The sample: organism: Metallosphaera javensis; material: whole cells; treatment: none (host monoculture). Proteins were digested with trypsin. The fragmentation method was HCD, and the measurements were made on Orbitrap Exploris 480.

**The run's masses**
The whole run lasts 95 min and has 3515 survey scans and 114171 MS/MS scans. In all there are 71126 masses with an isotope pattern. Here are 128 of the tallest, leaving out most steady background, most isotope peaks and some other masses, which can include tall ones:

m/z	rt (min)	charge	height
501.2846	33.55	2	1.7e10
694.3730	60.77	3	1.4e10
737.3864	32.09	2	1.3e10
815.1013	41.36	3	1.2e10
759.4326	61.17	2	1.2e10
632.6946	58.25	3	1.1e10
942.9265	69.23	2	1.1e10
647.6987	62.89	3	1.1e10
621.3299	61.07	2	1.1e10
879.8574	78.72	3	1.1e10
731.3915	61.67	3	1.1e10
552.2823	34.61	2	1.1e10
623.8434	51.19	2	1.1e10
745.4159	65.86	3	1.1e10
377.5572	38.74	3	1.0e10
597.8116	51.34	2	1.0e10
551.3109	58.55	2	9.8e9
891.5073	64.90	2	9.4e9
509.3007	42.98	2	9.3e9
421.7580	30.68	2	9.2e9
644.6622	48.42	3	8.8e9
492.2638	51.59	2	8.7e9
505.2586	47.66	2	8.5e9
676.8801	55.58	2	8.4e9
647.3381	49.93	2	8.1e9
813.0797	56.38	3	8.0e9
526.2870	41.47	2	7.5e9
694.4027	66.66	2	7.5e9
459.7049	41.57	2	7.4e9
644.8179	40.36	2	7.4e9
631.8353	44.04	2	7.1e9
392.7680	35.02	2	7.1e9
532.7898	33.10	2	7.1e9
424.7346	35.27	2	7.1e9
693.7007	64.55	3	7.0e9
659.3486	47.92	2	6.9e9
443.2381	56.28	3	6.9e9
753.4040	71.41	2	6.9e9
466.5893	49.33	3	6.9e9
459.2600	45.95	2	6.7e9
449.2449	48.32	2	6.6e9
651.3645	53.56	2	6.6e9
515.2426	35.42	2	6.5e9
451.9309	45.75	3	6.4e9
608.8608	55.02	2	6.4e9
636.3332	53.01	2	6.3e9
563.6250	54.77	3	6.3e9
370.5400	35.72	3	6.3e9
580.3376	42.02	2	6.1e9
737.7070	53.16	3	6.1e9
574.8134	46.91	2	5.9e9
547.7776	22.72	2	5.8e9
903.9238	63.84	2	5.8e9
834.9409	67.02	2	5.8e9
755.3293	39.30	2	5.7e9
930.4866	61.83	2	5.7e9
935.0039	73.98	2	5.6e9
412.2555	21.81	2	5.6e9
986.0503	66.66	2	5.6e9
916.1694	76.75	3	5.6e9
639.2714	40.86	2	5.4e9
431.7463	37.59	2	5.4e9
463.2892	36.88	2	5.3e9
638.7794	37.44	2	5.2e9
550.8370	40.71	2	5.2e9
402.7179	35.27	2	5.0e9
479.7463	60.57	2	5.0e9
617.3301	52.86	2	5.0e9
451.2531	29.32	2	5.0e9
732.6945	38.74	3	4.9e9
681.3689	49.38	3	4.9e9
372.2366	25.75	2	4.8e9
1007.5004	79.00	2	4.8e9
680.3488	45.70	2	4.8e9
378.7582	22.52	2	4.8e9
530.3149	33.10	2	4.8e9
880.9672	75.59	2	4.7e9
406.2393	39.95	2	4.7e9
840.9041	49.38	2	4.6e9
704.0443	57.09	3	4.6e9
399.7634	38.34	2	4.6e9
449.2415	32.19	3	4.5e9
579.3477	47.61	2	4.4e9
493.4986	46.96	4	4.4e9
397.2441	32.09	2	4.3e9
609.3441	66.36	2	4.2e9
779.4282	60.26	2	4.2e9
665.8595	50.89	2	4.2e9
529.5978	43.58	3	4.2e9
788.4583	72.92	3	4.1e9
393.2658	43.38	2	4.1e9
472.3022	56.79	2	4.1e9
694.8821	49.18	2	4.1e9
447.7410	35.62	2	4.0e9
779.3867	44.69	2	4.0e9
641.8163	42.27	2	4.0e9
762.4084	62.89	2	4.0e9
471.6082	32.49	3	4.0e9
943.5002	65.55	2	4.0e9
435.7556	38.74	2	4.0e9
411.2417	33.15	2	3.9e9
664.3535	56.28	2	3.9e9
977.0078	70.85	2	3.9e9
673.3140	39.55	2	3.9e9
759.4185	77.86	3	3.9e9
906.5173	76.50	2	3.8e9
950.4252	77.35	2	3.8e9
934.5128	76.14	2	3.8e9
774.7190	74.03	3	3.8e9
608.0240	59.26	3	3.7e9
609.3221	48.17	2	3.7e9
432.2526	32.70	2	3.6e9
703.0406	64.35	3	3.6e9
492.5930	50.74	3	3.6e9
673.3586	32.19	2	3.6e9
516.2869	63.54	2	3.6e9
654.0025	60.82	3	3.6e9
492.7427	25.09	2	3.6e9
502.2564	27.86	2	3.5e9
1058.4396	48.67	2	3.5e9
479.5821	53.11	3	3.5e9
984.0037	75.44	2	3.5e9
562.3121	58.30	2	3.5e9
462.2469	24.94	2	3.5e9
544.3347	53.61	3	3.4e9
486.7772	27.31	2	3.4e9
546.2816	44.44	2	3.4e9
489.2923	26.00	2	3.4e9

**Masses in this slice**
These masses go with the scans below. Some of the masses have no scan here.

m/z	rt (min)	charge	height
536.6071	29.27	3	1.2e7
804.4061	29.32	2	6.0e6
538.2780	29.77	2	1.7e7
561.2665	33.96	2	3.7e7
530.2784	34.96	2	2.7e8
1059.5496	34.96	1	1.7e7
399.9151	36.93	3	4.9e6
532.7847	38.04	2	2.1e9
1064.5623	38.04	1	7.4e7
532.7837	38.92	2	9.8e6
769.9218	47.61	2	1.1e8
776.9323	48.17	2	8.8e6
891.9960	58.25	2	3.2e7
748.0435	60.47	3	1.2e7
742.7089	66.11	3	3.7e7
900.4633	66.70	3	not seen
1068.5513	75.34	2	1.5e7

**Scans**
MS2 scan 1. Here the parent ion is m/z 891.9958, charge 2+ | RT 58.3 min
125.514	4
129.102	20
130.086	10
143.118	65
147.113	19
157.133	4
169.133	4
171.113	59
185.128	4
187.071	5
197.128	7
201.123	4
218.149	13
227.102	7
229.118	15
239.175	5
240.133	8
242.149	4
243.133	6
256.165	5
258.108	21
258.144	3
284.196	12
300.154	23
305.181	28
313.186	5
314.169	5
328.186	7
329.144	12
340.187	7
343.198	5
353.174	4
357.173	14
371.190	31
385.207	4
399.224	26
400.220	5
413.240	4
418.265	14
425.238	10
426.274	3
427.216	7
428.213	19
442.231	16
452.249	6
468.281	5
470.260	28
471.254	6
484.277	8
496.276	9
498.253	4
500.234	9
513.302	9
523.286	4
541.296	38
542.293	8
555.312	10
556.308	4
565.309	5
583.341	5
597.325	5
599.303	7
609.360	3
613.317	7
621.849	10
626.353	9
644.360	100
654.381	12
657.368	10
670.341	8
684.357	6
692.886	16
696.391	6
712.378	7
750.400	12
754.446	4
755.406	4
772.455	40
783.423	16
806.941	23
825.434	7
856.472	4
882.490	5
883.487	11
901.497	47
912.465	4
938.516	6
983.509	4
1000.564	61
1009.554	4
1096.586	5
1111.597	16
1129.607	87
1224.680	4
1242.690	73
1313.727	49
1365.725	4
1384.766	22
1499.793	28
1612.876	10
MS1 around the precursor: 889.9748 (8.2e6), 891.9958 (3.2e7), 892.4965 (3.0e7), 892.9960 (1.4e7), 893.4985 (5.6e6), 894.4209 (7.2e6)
Candidate peptides:
1. AVLDAALEVEKPEISAK: very strong
Annotated peaks: y6 644.360 | y10 1129.607 | y11 1242.690 | a2 143.118 | y9 1000.564 | b2 171.113 | y12 1313.727 | y8 901.497 | y7 772.455 | b6 541.296 | internal LDAA 371.190 | y3 305.181 | y14 1499.793 | b5 470.260 | b4 399.224 | y15^2+ 806.941 | internal LDA 300.154 | y13 1384.766 | internal DAA 258.108 | y1-H2O 129.102 | y1 147.113 | y13^2+ 692.886 | b8 783.423 | y10-H2O 1111.597 | internal LD 229.118 | y4 418.265 | y2 218.149 | b7 654.381 | y14^2+ 750.400 | b3 284.196 | prec-NH3^2+ 883.487 | y11^2+ 621.849 | y12^2+ 657.368 | y15 1612.876 | y1-NH3 130.086 | a6 513.302 | y6-H2O 626.353 | internal EK-H2O 240.133 | internal PE 227.102 | internal PEIS 427.216 | internal VLD 328.186 | internal PEI 340.187 | b5-H2O 452.249 | internal LE 243.133 | y10^2+ 565.309 | b9 882.490 | internal DA 187.071 | internal AAL 256.165 | internal ALE 314.169 | internal KPEI 468.281 | y2-NH3 201.123 | internal PEISA 498.253 | internal AALE 385.207 | b6-H2O 523.286 | internal AL 185.128 | y11-H2O 1224.680 | internal ALEV 413.240 | y10-H2O^2+ 556.308 | b13 1365.725 | internal AL-CO 157.133 | y7-H2O 754.446 | y16^2+ 856.472 | internal EK 258.144

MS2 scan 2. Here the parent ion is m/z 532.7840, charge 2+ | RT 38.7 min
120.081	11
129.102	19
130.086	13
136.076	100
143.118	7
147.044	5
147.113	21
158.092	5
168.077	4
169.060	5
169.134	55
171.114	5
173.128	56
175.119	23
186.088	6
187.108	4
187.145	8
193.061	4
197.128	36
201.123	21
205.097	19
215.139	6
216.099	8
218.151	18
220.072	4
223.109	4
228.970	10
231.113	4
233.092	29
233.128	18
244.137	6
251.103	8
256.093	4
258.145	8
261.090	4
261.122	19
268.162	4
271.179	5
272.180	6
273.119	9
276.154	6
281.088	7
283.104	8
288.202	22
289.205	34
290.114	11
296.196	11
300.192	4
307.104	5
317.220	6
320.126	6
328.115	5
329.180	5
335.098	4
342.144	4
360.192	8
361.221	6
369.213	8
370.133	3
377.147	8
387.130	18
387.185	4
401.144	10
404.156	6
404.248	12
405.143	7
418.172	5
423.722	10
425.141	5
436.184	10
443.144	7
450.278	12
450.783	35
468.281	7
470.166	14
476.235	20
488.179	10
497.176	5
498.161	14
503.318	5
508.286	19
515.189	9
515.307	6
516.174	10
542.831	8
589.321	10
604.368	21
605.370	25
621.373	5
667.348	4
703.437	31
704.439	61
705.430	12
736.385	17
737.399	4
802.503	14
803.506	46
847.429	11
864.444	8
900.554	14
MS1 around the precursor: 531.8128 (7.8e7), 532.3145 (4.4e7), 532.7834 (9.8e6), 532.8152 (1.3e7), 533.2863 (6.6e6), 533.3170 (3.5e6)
Candidate peptides:
1. SLQFIAEEK: very strong
Annotated peaks: a2 173.128 | b2 201.123 | y1 147.113 | y4 476.235 | y1-H2O 129.102 | y6 736.385 | y1-NH3 130.086 | imm. F 120.081 | y7-NH3 847.429 | y7-H2O^2+ 423.722 | y5 589.321 | y7 864.444 | y2-H2O 258.145 | y2 276.154 | b3 329.180 | y3-H2O 387.185
Probably co-isolated: YPVVTVSVAK, charge 2, m/z 531.81; its peaks: y2 218.151 | b2 261.122 | y3 317.220 | b3 360.192 | y4 404.248 | y5 503.318 | y6 604.368 | y7 703.437 | y8 802.503

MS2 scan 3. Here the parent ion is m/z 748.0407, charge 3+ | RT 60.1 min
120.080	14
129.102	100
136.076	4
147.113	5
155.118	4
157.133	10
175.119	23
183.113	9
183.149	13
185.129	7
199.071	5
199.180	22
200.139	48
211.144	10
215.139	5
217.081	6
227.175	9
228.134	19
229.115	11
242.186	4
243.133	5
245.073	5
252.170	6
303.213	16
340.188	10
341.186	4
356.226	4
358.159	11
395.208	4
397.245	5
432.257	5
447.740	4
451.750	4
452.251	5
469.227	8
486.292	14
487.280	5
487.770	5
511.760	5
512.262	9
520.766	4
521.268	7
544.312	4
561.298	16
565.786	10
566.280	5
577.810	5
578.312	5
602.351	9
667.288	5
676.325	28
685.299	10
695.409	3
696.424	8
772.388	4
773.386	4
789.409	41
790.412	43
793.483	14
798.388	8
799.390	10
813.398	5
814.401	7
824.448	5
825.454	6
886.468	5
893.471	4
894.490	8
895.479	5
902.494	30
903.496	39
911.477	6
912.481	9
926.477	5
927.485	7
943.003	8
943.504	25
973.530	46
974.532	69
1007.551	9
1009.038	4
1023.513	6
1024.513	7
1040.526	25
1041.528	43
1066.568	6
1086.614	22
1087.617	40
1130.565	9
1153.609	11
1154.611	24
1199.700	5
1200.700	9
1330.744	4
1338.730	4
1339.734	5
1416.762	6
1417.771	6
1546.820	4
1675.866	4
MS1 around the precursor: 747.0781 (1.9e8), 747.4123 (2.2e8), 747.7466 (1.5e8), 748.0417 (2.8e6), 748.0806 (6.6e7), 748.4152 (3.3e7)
Candidate peptides:
1. IDELNLEGVEPM[+15.9949]FHPLSTGK: strong
Annotated peaks: y1-H2O 129.102 | imm. F 120.080 | b2 229.115 | b3 358.159 | y10^2+ 565.786 | y6 602.351 | y10 1130.565 | y10-CH4SO 1066.568 | y1 147.113 | y5-H2O 487.280 | y8 886.468
Probably co-isolated: NLKPLEESEIIAIIDEEKR, charge 3, m/z 747.08; its peaks: y1 175.119 | b2 228.134 | y2 303.213 | b3 356.226 | y3 432.257 | y4 561.298 | y5 676.325 | b6 695.409 | y6 789.409 | b7 824.448 | y7 902.494 | b8 911.477 | y8 973.530 | b9 1040.526 | y9 1086.614 | b10 1153.609 | y10 1199.700

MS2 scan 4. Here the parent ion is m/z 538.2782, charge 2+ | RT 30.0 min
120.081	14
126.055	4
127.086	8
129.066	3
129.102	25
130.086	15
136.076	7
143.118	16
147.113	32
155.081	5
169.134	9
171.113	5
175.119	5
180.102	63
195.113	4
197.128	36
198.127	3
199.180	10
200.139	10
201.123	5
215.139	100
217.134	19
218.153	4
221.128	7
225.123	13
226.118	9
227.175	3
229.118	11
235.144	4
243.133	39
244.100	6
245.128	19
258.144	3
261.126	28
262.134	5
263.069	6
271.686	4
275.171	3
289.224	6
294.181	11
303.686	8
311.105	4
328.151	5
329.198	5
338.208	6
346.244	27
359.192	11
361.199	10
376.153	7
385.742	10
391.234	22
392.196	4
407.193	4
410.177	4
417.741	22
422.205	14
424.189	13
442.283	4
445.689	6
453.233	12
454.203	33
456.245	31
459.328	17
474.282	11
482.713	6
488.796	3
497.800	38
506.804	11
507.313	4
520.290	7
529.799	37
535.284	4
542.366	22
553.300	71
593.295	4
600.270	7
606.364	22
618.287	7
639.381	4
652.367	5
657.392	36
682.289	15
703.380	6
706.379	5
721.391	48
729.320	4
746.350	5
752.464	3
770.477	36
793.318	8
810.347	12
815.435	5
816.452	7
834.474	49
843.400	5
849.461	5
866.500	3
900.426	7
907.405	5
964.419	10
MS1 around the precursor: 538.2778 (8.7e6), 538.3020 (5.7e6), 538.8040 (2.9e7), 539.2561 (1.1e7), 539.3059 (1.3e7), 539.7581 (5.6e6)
Candidate peptides:
1. LM[+15.9949]YVPPPDK: very strong
Annotated peaks: y5 553.300 | b2-CH4SO 197.128 | y1 147.113 | y4 456.245 | b2 261.126 | y1-H2O 129.102 | y1-NH3 130.086 | b3 424.189 | y3 359.192 | imm. Y 136.076 | y6 652.367 | y7 815.435 | y5-H2O 535.284

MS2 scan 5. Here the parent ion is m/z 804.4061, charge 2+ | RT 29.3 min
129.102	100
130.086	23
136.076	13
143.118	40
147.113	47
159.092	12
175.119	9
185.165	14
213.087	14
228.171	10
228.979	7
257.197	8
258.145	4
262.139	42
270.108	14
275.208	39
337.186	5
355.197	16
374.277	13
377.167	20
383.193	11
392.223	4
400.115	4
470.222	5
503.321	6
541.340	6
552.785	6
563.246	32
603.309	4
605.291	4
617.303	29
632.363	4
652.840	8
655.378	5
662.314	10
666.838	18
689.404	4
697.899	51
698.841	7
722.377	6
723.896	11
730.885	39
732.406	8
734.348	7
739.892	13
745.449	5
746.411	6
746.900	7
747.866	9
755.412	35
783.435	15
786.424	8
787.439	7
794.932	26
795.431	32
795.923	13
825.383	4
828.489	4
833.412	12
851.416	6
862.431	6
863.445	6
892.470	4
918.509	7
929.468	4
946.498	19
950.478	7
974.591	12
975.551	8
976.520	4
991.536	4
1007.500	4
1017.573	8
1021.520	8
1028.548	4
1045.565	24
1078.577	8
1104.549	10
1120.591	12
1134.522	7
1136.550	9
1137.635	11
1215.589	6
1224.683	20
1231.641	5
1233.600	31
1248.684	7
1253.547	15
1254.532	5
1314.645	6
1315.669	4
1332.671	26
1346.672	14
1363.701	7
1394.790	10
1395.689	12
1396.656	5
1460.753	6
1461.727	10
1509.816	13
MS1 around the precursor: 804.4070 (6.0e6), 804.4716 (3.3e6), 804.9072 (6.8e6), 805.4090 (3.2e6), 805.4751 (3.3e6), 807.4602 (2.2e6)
Candidate peptides:
1. IVK[+14.0157]GENQYVWDDK: strong
Annotated peaks: y1-H2O 129.102 | y1 147.113 | y2 262.139 | y4 563.246 | b9 1045.565 | y1-NH3 130.086 | y3 377.167 | b8 946.498 | b7 783.435 | y10 1253.547 | b11 1346.672 | a2 185.165 | imm. Y 136.076 | imm. W 159.092 | y5 662.314 | y12^2+ 747.866 | a9 1017.573 | a8 918.509 | b5 541.340 | b10 1231.641 | b6 655.378 | b7^2+ 392.223 | b8-NH3 929.468 | y6 825.383 | b9-NH3 1028.548

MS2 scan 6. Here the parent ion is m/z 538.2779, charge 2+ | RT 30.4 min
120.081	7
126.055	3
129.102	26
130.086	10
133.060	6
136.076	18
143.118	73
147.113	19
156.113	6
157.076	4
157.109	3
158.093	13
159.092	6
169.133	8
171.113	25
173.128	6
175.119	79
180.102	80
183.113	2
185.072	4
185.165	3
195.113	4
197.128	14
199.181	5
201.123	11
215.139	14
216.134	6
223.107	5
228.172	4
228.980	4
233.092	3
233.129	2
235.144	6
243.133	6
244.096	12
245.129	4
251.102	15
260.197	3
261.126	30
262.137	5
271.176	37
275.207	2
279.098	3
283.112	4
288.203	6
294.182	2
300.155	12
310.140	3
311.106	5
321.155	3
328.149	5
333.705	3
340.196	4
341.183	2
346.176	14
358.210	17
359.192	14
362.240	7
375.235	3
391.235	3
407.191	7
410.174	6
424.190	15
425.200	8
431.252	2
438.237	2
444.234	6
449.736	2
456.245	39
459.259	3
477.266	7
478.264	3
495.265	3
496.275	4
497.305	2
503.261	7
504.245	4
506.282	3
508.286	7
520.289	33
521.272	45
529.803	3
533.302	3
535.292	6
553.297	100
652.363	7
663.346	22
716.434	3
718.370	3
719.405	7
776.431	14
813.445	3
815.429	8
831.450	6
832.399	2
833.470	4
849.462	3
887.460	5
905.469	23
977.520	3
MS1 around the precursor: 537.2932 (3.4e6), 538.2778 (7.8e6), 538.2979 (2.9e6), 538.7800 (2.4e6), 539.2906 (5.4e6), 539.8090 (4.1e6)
The same precursor as scan 4 and at about the same time. Shared peaks include that scan's b2, b3, y1, y3, y4, y5, y6 and y7.
Candidate peptides:
1. LM[+15.9949]YVPPPDK: very strong
Annotated peaks: y5 553.297 | y4 456.245 | b2 261.126 | y1-H2O 129.102 | y1 147.113 | imm. Y 136.076 | b3 424.190 | y3 359.192 | b2-CH4SO 197.128 | y1-NH3 130.086 | y7 815.429 | y6 652.363 | internal PPPD 407.191 | y5-H2O 535.292 | internal M[+15.9949]YV 410.174 | y2 262.137 | prec-CH4SO^2+ 506.282 | internal VPPP 391.235 | internal PPD 310.140 | b4-CH4SO 459.259 | internal VPP 294.182 | y4-H2O 438.237 | a2 233.129 | y3-H2O 341.183

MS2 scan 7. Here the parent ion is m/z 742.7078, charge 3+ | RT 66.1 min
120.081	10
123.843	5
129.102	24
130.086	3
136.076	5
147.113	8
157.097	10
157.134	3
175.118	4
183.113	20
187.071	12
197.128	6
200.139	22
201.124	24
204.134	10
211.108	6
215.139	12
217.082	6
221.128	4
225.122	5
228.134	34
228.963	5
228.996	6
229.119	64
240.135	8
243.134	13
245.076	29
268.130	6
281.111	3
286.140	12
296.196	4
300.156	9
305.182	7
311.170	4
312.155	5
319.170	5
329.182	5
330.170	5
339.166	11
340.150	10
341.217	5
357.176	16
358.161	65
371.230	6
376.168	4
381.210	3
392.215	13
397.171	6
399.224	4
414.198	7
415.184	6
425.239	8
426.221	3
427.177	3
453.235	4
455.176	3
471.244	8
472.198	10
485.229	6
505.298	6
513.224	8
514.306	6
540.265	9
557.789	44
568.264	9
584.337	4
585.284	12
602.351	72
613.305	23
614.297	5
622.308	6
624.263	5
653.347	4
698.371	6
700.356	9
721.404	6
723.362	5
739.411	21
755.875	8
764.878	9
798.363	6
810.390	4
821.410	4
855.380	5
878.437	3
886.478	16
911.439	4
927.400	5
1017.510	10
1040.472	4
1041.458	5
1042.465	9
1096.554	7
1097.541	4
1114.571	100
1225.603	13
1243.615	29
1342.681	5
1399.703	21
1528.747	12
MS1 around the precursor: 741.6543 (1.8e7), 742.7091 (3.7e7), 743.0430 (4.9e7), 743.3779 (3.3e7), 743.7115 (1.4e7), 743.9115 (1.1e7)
Relative to scan 3, this peptide measures about 16.00 Da lighter. The peaks in common include scan 3's b2, b3, y1, y6 and y8. Moved by the same mass, divided by the ion's charge: scan 3's y10 to 1114.571, y10^2+ to 557.789.
Candidate peptides:
1. IDELNLEGVEPMFHPLSTGK: very strong
Annotated peaks: y10 1114.571 | y6 602.351 | b3 358.161 | b2 229.119 | y10^2+ 557.789 | internal LN 228.134 | y11 1243.615 | internal DE 245.076 | y1-H2O 129.102 | a2 201.124 | y11-H2O^2+ 613.305 | internal LN-CO 200.139 | y13 1399.703 | y7 739.411 | y8 886.478 | internal ELN 357.176 | y11-H2O 1225.603 | internal EL 243.134 | y4 392.215 | y14 1528.747 | internal EGV 286.140 | b5 585.284 | internal EG 187.071 | internal EL-CO 215.139 | internal ELN-H2O 339.166 | internal GV 157.097 | y2 204.134 | y9 1017.510 | b3-H2O 340.150 | imm. F 120.081 | y13^2+ 700.356 | y14^2+ 764.878 | b5-NH3 568.264 | internal LEG 300.156 | y14-H2O^2+ 755.875 | b4 471.244 | internal PMFH 513.224 | y1 147.113 | y10-H2O 1096.554 | y3 305.182 | internal NLEG 414.198 | internal EGVE 415.184 | internal EGV-H2O 268.130 | b2-H2O 211.108 | y7-H2O 721.404 | y5 505.298 | y11^2+ 622.308 | internal DE-CO 217.082 | b6 698.371 | internal PMFHPL 723.362 | internal LNL 341.217 | a3 330.170 | internal EL-H2O 225.122 | y12 1342.681 | y6-H2O 584.337 | internal PMF 376.168 | b4-H2O 453.235 | b7-NH3 810.390 | y10-NH3 1097.541 | internal LEGV 399.224 | y1-NH3 130.086 | y16^2+ 878.437

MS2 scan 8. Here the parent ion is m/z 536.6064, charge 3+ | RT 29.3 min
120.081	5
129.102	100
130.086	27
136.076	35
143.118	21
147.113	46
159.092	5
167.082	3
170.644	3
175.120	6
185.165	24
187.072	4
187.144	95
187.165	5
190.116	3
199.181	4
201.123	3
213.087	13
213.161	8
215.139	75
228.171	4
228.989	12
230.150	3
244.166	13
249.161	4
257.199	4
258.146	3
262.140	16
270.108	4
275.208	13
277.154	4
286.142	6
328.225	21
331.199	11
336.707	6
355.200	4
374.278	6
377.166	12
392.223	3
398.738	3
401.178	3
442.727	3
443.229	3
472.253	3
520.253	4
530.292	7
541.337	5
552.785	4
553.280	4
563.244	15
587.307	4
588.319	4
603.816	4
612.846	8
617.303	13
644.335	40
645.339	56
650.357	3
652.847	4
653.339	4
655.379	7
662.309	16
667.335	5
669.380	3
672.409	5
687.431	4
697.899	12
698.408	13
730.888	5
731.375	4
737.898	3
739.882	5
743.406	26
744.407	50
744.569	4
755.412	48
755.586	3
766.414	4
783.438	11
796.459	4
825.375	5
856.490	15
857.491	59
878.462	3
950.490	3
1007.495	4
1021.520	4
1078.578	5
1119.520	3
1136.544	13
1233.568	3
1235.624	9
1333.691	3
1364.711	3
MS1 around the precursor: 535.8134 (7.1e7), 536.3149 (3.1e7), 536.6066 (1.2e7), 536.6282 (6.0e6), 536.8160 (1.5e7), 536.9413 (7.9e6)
Same neutral mass as scan 5, at another charge and at about the same time. The peaks in common include scan 5's b7, b7^2+, y1, y2, y3, y4, y5 and y6.
Candidate peptides:
1. IVK[+14.0157]GENQYVWDDK: moderate
2. IVKGE[+14.0157]NQYVWDDK: very weak
Annotated peaks for the leading candidate: y1-H2O 129.102 | y1 147.113 | imm. Y 136.076 | y1-NH3 130.086 | a2 185.165 | y5 662.309 | y2 262.140 | y4 563.244 | y3 377.166 | b7 783.438 | b2 213.161 | b6 655.379 | y6 825.375 | imm. W 159.092 | b5 541.337 | b7-NH3 766.414 | b7^2+ 392.223

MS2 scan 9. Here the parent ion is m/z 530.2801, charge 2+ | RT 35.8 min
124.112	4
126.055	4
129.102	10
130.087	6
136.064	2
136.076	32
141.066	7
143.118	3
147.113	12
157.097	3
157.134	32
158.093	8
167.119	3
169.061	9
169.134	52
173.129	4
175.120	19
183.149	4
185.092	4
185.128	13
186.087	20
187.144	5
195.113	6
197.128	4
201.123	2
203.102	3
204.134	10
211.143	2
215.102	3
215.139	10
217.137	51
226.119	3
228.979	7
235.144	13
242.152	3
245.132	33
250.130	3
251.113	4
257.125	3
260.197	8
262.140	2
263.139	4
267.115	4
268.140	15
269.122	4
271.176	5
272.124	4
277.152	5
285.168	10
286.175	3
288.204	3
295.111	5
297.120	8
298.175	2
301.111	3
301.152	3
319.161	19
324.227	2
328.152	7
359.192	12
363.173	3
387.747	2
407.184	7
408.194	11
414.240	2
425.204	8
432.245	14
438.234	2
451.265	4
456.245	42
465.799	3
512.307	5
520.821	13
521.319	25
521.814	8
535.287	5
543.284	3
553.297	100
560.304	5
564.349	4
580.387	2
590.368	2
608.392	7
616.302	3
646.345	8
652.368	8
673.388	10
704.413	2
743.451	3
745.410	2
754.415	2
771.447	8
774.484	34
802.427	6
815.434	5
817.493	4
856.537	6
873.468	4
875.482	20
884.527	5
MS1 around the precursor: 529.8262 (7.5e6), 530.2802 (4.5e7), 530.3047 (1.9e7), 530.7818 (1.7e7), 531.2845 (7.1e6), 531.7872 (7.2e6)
Against scan 6, the neutral mass is about 16.00 Da lighter. Shared peaks include that scan's y1, y2, y3, y4, y5, y6 and y7. Shifted by that mass: scan 6's b2 to 245.132, b3 to 408.194.
Candidate peptides:
1. LMYVPPPDK: very strong
Annotated peaks: y5 553.297 | a2 217.137 | y4 456.245 | b2 245.132 | imm. Y 136.076 | y3 359.192 | y1 147.113 | b3 408.194 | y1-H2O 129.102 | y6 652.368 | y1-NH3 130.087 | y7 815.434 | y5^2+ 277.152 | y5-H2O 535.287 | y4-H2O 438.234 | y2 262.140

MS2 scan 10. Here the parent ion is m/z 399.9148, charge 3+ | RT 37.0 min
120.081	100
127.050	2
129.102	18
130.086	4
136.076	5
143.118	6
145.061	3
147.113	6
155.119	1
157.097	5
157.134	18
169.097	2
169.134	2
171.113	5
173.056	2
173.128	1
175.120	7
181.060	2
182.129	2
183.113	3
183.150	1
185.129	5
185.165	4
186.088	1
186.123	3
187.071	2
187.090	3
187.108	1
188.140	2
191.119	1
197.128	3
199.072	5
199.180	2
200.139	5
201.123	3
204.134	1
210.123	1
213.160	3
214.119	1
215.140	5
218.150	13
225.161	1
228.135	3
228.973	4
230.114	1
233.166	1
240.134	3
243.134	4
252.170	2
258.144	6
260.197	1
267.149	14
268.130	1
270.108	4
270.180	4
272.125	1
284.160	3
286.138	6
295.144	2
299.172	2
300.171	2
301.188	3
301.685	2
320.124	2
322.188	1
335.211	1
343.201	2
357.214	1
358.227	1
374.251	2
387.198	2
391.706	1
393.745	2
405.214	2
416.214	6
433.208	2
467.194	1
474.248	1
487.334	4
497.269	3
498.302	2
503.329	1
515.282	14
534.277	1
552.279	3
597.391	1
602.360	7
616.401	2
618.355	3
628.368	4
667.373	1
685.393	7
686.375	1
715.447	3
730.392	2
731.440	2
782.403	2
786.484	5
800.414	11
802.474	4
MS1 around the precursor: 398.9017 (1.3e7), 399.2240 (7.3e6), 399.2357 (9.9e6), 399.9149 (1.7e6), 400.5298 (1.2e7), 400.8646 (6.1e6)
Candidate peptides:
1. ALQVAIDIAKR: strong
Annotated peaks: a2 157.134 | y5 602.360 | y1 175.120 | b2 185.129 | y7 786.484 | y4 487.334 | y6 715.447 | y9-H2O^2+ 498.302 | y3 374.251 | y7^2+ 393.745 | y5^2+ 301.685 | y6^2+ 358.227

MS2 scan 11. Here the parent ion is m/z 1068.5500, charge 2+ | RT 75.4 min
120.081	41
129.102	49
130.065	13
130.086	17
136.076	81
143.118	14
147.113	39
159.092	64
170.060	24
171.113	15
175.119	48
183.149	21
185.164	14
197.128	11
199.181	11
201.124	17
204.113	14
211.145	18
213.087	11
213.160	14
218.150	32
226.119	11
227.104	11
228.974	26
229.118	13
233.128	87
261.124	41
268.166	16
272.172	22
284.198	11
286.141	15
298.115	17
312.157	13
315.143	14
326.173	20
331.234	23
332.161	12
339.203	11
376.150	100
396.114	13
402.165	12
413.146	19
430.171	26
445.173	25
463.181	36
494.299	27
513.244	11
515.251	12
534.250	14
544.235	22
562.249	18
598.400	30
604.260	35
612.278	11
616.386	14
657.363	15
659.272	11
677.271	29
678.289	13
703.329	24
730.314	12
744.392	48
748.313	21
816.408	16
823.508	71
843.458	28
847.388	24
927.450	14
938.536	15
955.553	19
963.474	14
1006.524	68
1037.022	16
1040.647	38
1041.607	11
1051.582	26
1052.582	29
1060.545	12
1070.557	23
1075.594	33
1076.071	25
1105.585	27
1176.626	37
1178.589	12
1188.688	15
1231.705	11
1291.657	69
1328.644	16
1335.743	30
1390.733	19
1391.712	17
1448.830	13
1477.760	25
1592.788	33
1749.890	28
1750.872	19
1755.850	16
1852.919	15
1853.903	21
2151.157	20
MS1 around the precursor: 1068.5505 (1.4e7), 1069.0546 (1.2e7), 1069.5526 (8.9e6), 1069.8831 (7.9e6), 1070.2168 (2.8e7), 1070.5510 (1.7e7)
Candidate peptides:
1. LGIPYDSVDAVYVSYYLAK: very strong
Annotated peaks: internal PYD 376.150 | imm. Y 136.076 | y11 1291.657 | y8 1006.524 | y1-H2O 129.102 | y6 744.392 | y1 147.113 | y10 1176.626 | internal PYDS 463.181 | y14 1592.788 | y2 218.150 | y7 843.458 | y9 1105.585 | y4 494.299 | y13 1477.760 | y3 331.234 | y12 1390.733 | internal PYDSV 562.249 | y1-NH3 130.086 | y2-NH3 201.124 | internal GIP 268.166 | y15 1755.850 | y5 657.363 | y16 1852.919 | internal VDA 286.141 | b2 171.113 | a2 143.118 | b3 284.198

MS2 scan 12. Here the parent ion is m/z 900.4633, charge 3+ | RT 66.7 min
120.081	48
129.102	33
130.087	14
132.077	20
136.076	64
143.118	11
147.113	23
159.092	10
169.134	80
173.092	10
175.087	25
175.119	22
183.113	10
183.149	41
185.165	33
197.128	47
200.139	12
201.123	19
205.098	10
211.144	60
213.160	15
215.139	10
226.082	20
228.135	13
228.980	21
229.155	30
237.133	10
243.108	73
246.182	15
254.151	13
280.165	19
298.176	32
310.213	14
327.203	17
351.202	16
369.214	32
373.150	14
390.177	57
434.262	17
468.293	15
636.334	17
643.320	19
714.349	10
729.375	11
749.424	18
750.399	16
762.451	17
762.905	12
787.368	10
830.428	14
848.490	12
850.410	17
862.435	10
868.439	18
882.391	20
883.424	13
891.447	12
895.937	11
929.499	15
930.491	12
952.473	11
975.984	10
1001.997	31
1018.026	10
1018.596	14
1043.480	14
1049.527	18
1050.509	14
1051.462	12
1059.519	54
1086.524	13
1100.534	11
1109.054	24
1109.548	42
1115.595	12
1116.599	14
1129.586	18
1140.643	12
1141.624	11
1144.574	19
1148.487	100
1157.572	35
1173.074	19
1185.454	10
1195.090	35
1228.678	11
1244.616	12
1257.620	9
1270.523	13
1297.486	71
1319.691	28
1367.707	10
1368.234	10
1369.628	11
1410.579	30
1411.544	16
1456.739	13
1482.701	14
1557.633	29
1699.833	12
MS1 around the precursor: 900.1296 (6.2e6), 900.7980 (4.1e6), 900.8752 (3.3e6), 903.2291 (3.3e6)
Candidate peptides:
1. IPVTSVDGFVGGEHGEDAVVLWSTVK at M+1: moderate
Annotated peaks: b2 211.144 | imm. F 120.081 | a2 183.149 | y23^2+ 1195.090 | y1-H2O 129.102 | y2-NH3 229.155 | y1 147.113 | y22^2+ 1144.574 | b12 1129.586 | y4 434.262 | y2 246.182 | y1-NH3 130.087 | b3 310.213 | y24^2+ 1244.616 | y25^3+ 862.435 | imm. W 159.092

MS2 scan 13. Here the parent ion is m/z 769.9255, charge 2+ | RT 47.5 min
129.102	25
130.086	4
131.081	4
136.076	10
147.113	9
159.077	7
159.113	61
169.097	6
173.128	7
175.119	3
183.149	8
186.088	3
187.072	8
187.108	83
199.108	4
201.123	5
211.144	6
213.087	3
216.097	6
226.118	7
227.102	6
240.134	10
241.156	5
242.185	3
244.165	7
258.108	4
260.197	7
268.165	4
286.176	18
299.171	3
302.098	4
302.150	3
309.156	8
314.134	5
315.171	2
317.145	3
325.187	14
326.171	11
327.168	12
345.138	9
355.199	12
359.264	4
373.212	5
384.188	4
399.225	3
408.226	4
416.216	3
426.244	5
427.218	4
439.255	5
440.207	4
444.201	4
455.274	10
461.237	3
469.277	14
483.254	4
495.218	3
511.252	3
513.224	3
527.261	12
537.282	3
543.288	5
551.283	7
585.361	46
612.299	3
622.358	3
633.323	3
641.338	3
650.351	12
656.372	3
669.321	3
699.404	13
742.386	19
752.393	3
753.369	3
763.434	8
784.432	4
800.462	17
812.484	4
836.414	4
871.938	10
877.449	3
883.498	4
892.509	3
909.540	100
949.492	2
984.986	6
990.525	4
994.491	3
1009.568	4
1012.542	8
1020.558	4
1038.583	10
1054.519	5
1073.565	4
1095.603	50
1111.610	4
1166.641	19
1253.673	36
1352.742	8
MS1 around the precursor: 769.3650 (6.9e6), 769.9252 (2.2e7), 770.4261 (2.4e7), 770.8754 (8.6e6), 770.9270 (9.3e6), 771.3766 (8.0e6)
Candidate peptides:
1. SVVSAGEPLNPEVIK: very strong
Annotated peaks: y8 909.540 | b2 187.108 | a2 159.113 | y10 1095.603 | y5 585.361 | y12 1253.673 | y1-H2O 129.102 | y11 1166.641 | b3 286.176 | internal PLN 325.187 | y6 699.404 | internal PLNPEV 650.351 | b4-H2O 355.199 | internal PEV 326.171 | y8^2+ 455.274 | y9 1038.583 | y1 147.113 | internal SAGE 345.138 | internal GE 187.072 | internal PL-CO 183.149 | y13 1352.742 | internal SA 159.077 | internal PLNPE 551.283 | y2 260.197 | internal EP 227.102 | internal SAG 216.097 | internal PL 211.144 | b2-H2O 169.097 | b4 373.212 | internal PEVI 439.255 | y3 359.264 | b6-H2O 483.254 | internal AGE 258.108 | y1-NH3 130.086 | internal SA-CO 131.081 | y7 812.484 | b3-H2O 268.165 | internal EP-CO 199.108 | y8-NH3 892.509 | y2-H2O 242.185 | b7-H2O 612.299

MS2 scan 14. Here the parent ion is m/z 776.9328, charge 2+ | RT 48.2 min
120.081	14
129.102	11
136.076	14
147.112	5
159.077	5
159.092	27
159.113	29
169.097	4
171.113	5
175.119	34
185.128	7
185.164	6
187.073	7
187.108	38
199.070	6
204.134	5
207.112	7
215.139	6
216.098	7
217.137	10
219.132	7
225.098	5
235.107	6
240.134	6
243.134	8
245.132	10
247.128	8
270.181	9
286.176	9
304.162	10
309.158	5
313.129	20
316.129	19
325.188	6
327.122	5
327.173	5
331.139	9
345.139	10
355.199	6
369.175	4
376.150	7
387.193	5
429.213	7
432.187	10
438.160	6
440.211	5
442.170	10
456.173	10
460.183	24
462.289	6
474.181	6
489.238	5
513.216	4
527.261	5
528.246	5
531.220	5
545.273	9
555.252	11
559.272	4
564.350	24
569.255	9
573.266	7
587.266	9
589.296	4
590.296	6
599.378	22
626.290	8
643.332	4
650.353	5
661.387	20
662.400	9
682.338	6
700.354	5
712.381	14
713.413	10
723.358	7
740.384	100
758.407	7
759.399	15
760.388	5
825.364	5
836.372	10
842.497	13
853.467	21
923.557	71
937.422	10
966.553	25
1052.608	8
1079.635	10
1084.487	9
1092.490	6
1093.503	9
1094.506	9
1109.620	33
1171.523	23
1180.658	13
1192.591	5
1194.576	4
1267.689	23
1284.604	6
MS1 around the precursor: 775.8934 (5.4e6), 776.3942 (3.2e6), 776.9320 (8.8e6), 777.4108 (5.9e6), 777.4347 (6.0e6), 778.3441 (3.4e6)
Against scan 13, the neutral mass is about 14.01 Da heavier. Recurring here: that scan's b2, b3 and y1. Shifted by that mass: that scan's y5 to 599.378, y6 to 713.413, y8 to 923.557, y9 to 1052.608, y10 to 1109.620.
Candidate peptides:
1. SVVSAGEPLNPE[+14.0157]VIK: strong
Annotated peaks: y8 923.557 | b2 187.108 | y10 1109.620 | a2 159.113 | y12 1267.689 | y5 599.378 | y11 1180.658 | y1-H2O 129.102 | y6 713.413 | internal SAGE 345.139 | b3 286.176 | y9 1052.608 | internal SAG 216.098 | b4-H2O 355.199 | internal PLN 325.188 | y1 147.112 | b2-H2O 169.097

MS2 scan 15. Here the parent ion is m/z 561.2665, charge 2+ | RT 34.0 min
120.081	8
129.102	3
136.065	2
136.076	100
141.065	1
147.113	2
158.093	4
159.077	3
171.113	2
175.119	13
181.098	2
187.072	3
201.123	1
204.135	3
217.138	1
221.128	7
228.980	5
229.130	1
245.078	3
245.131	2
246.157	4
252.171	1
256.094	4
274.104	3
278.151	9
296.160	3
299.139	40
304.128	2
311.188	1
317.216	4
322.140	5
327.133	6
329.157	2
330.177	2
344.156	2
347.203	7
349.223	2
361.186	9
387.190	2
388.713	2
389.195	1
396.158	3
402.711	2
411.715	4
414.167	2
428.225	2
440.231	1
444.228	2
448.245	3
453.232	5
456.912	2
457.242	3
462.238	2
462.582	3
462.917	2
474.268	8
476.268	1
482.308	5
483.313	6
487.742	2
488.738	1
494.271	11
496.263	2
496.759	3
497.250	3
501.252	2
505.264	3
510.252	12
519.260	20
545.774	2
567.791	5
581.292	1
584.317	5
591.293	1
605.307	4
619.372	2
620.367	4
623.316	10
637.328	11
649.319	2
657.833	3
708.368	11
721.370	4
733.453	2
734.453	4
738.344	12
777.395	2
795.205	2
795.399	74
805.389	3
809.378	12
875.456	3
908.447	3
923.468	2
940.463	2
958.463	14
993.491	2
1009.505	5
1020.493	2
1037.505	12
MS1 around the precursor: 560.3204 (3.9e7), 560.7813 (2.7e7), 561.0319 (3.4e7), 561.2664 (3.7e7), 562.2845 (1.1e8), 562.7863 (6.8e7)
Candidate peptides:
1. YYSAYLGER: very strong
Annotated peaks: imm. Y 136.076 | y7 795.399 | a2 299.139 | y8 958.463 | y1 175.119 | y6 708.368 | y5 637.328 | y3 361.186 | y4 474.268 | b2 327.133 | internal YSA 322.140 | y1-NH3 158.093 | y4-NH3 457.242 | internal SA 159.077 | b3-H2O 396.158 | internal GE 187.072 | y3-NH3 344.156 | b3 414.167 | y8-H2O 940.463 | internal LG 171.113 | y7-H2O 777.395 | internal YSA-H2O 304.128 | internal SA-H2O 141.065 | y7-H2O^2+ 389.195

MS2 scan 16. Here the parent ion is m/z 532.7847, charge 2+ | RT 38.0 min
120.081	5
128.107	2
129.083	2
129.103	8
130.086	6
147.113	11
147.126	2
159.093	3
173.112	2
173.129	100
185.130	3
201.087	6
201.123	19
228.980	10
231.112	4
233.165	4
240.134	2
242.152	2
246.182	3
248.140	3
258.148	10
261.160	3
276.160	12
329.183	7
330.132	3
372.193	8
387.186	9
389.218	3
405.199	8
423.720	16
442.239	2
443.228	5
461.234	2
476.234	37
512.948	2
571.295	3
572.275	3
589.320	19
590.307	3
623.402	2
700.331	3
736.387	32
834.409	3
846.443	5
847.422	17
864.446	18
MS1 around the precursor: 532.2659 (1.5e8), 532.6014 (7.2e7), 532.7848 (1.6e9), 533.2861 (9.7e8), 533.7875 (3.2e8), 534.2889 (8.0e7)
The same precursor as scan 2. Shared peaks include that scan's b2, b3, y1, y4, y5, y6 and y7.
Candidate peptides:
1. SLQFIAEEK: very strong
Annotated peaks: a2 173.129 | y4 476.234 | y6 736.387 | y5 589.320 | b2 201.123 | y7 864.446 | y7-NH3 847.422 | y7-H2O^2+ 423.720 | y1 147.113 | y2-H2O 258.148 | y3-H2O 387.186 | y1-H2O 129.103 | y3 405.199 | b3 329.183 | y1-NH3 130.086 | internal AE 201.087 | y7-H2O 846.443 | imm. F 120.081 | internal FI-CO 233.165 | internal AEE 330.132 | internal IA 185.130 | internal FI 261.160 | internal LQF 389.218 | internal LQ 242.152

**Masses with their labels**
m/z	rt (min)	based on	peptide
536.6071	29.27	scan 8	IVK[+14.0157]GENQYVWDDK (site uncertain)
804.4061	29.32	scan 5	IVK[+14.0157]GENQYVWDDK
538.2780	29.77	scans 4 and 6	LM[+15.9949]YVPPPDK
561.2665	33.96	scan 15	YYSAYLGER
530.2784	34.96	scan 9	LMYVPPPDK
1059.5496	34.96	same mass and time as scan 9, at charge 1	LMYVPPPDK
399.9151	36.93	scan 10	ALQVAIDIAKR
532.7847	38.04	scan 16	SLQFIAEEK
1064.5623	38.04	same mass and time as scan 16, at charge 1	SLQFIAEEK
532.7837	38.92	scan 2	SLQFIAEEK
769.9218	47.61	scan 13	SVVSAGEPLNPEVIK
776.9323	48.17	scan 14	SVVSAGEPLNPE[+14.0157]VIK
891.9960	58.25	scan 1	AVLDAALEVEKPEISAK
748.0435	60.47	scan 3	IDELNLEGVEPM[+15.9949]FHPLSTGK
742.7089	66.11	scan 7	IDELNLEGVEPMFHPLSTGK
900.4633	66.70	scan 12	IPVTSVDGFVGGEHGEDAVVLWSTVK at M+1 (uncertain)
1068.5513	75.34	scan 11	LGIPYDSVDAVYVSYYLAK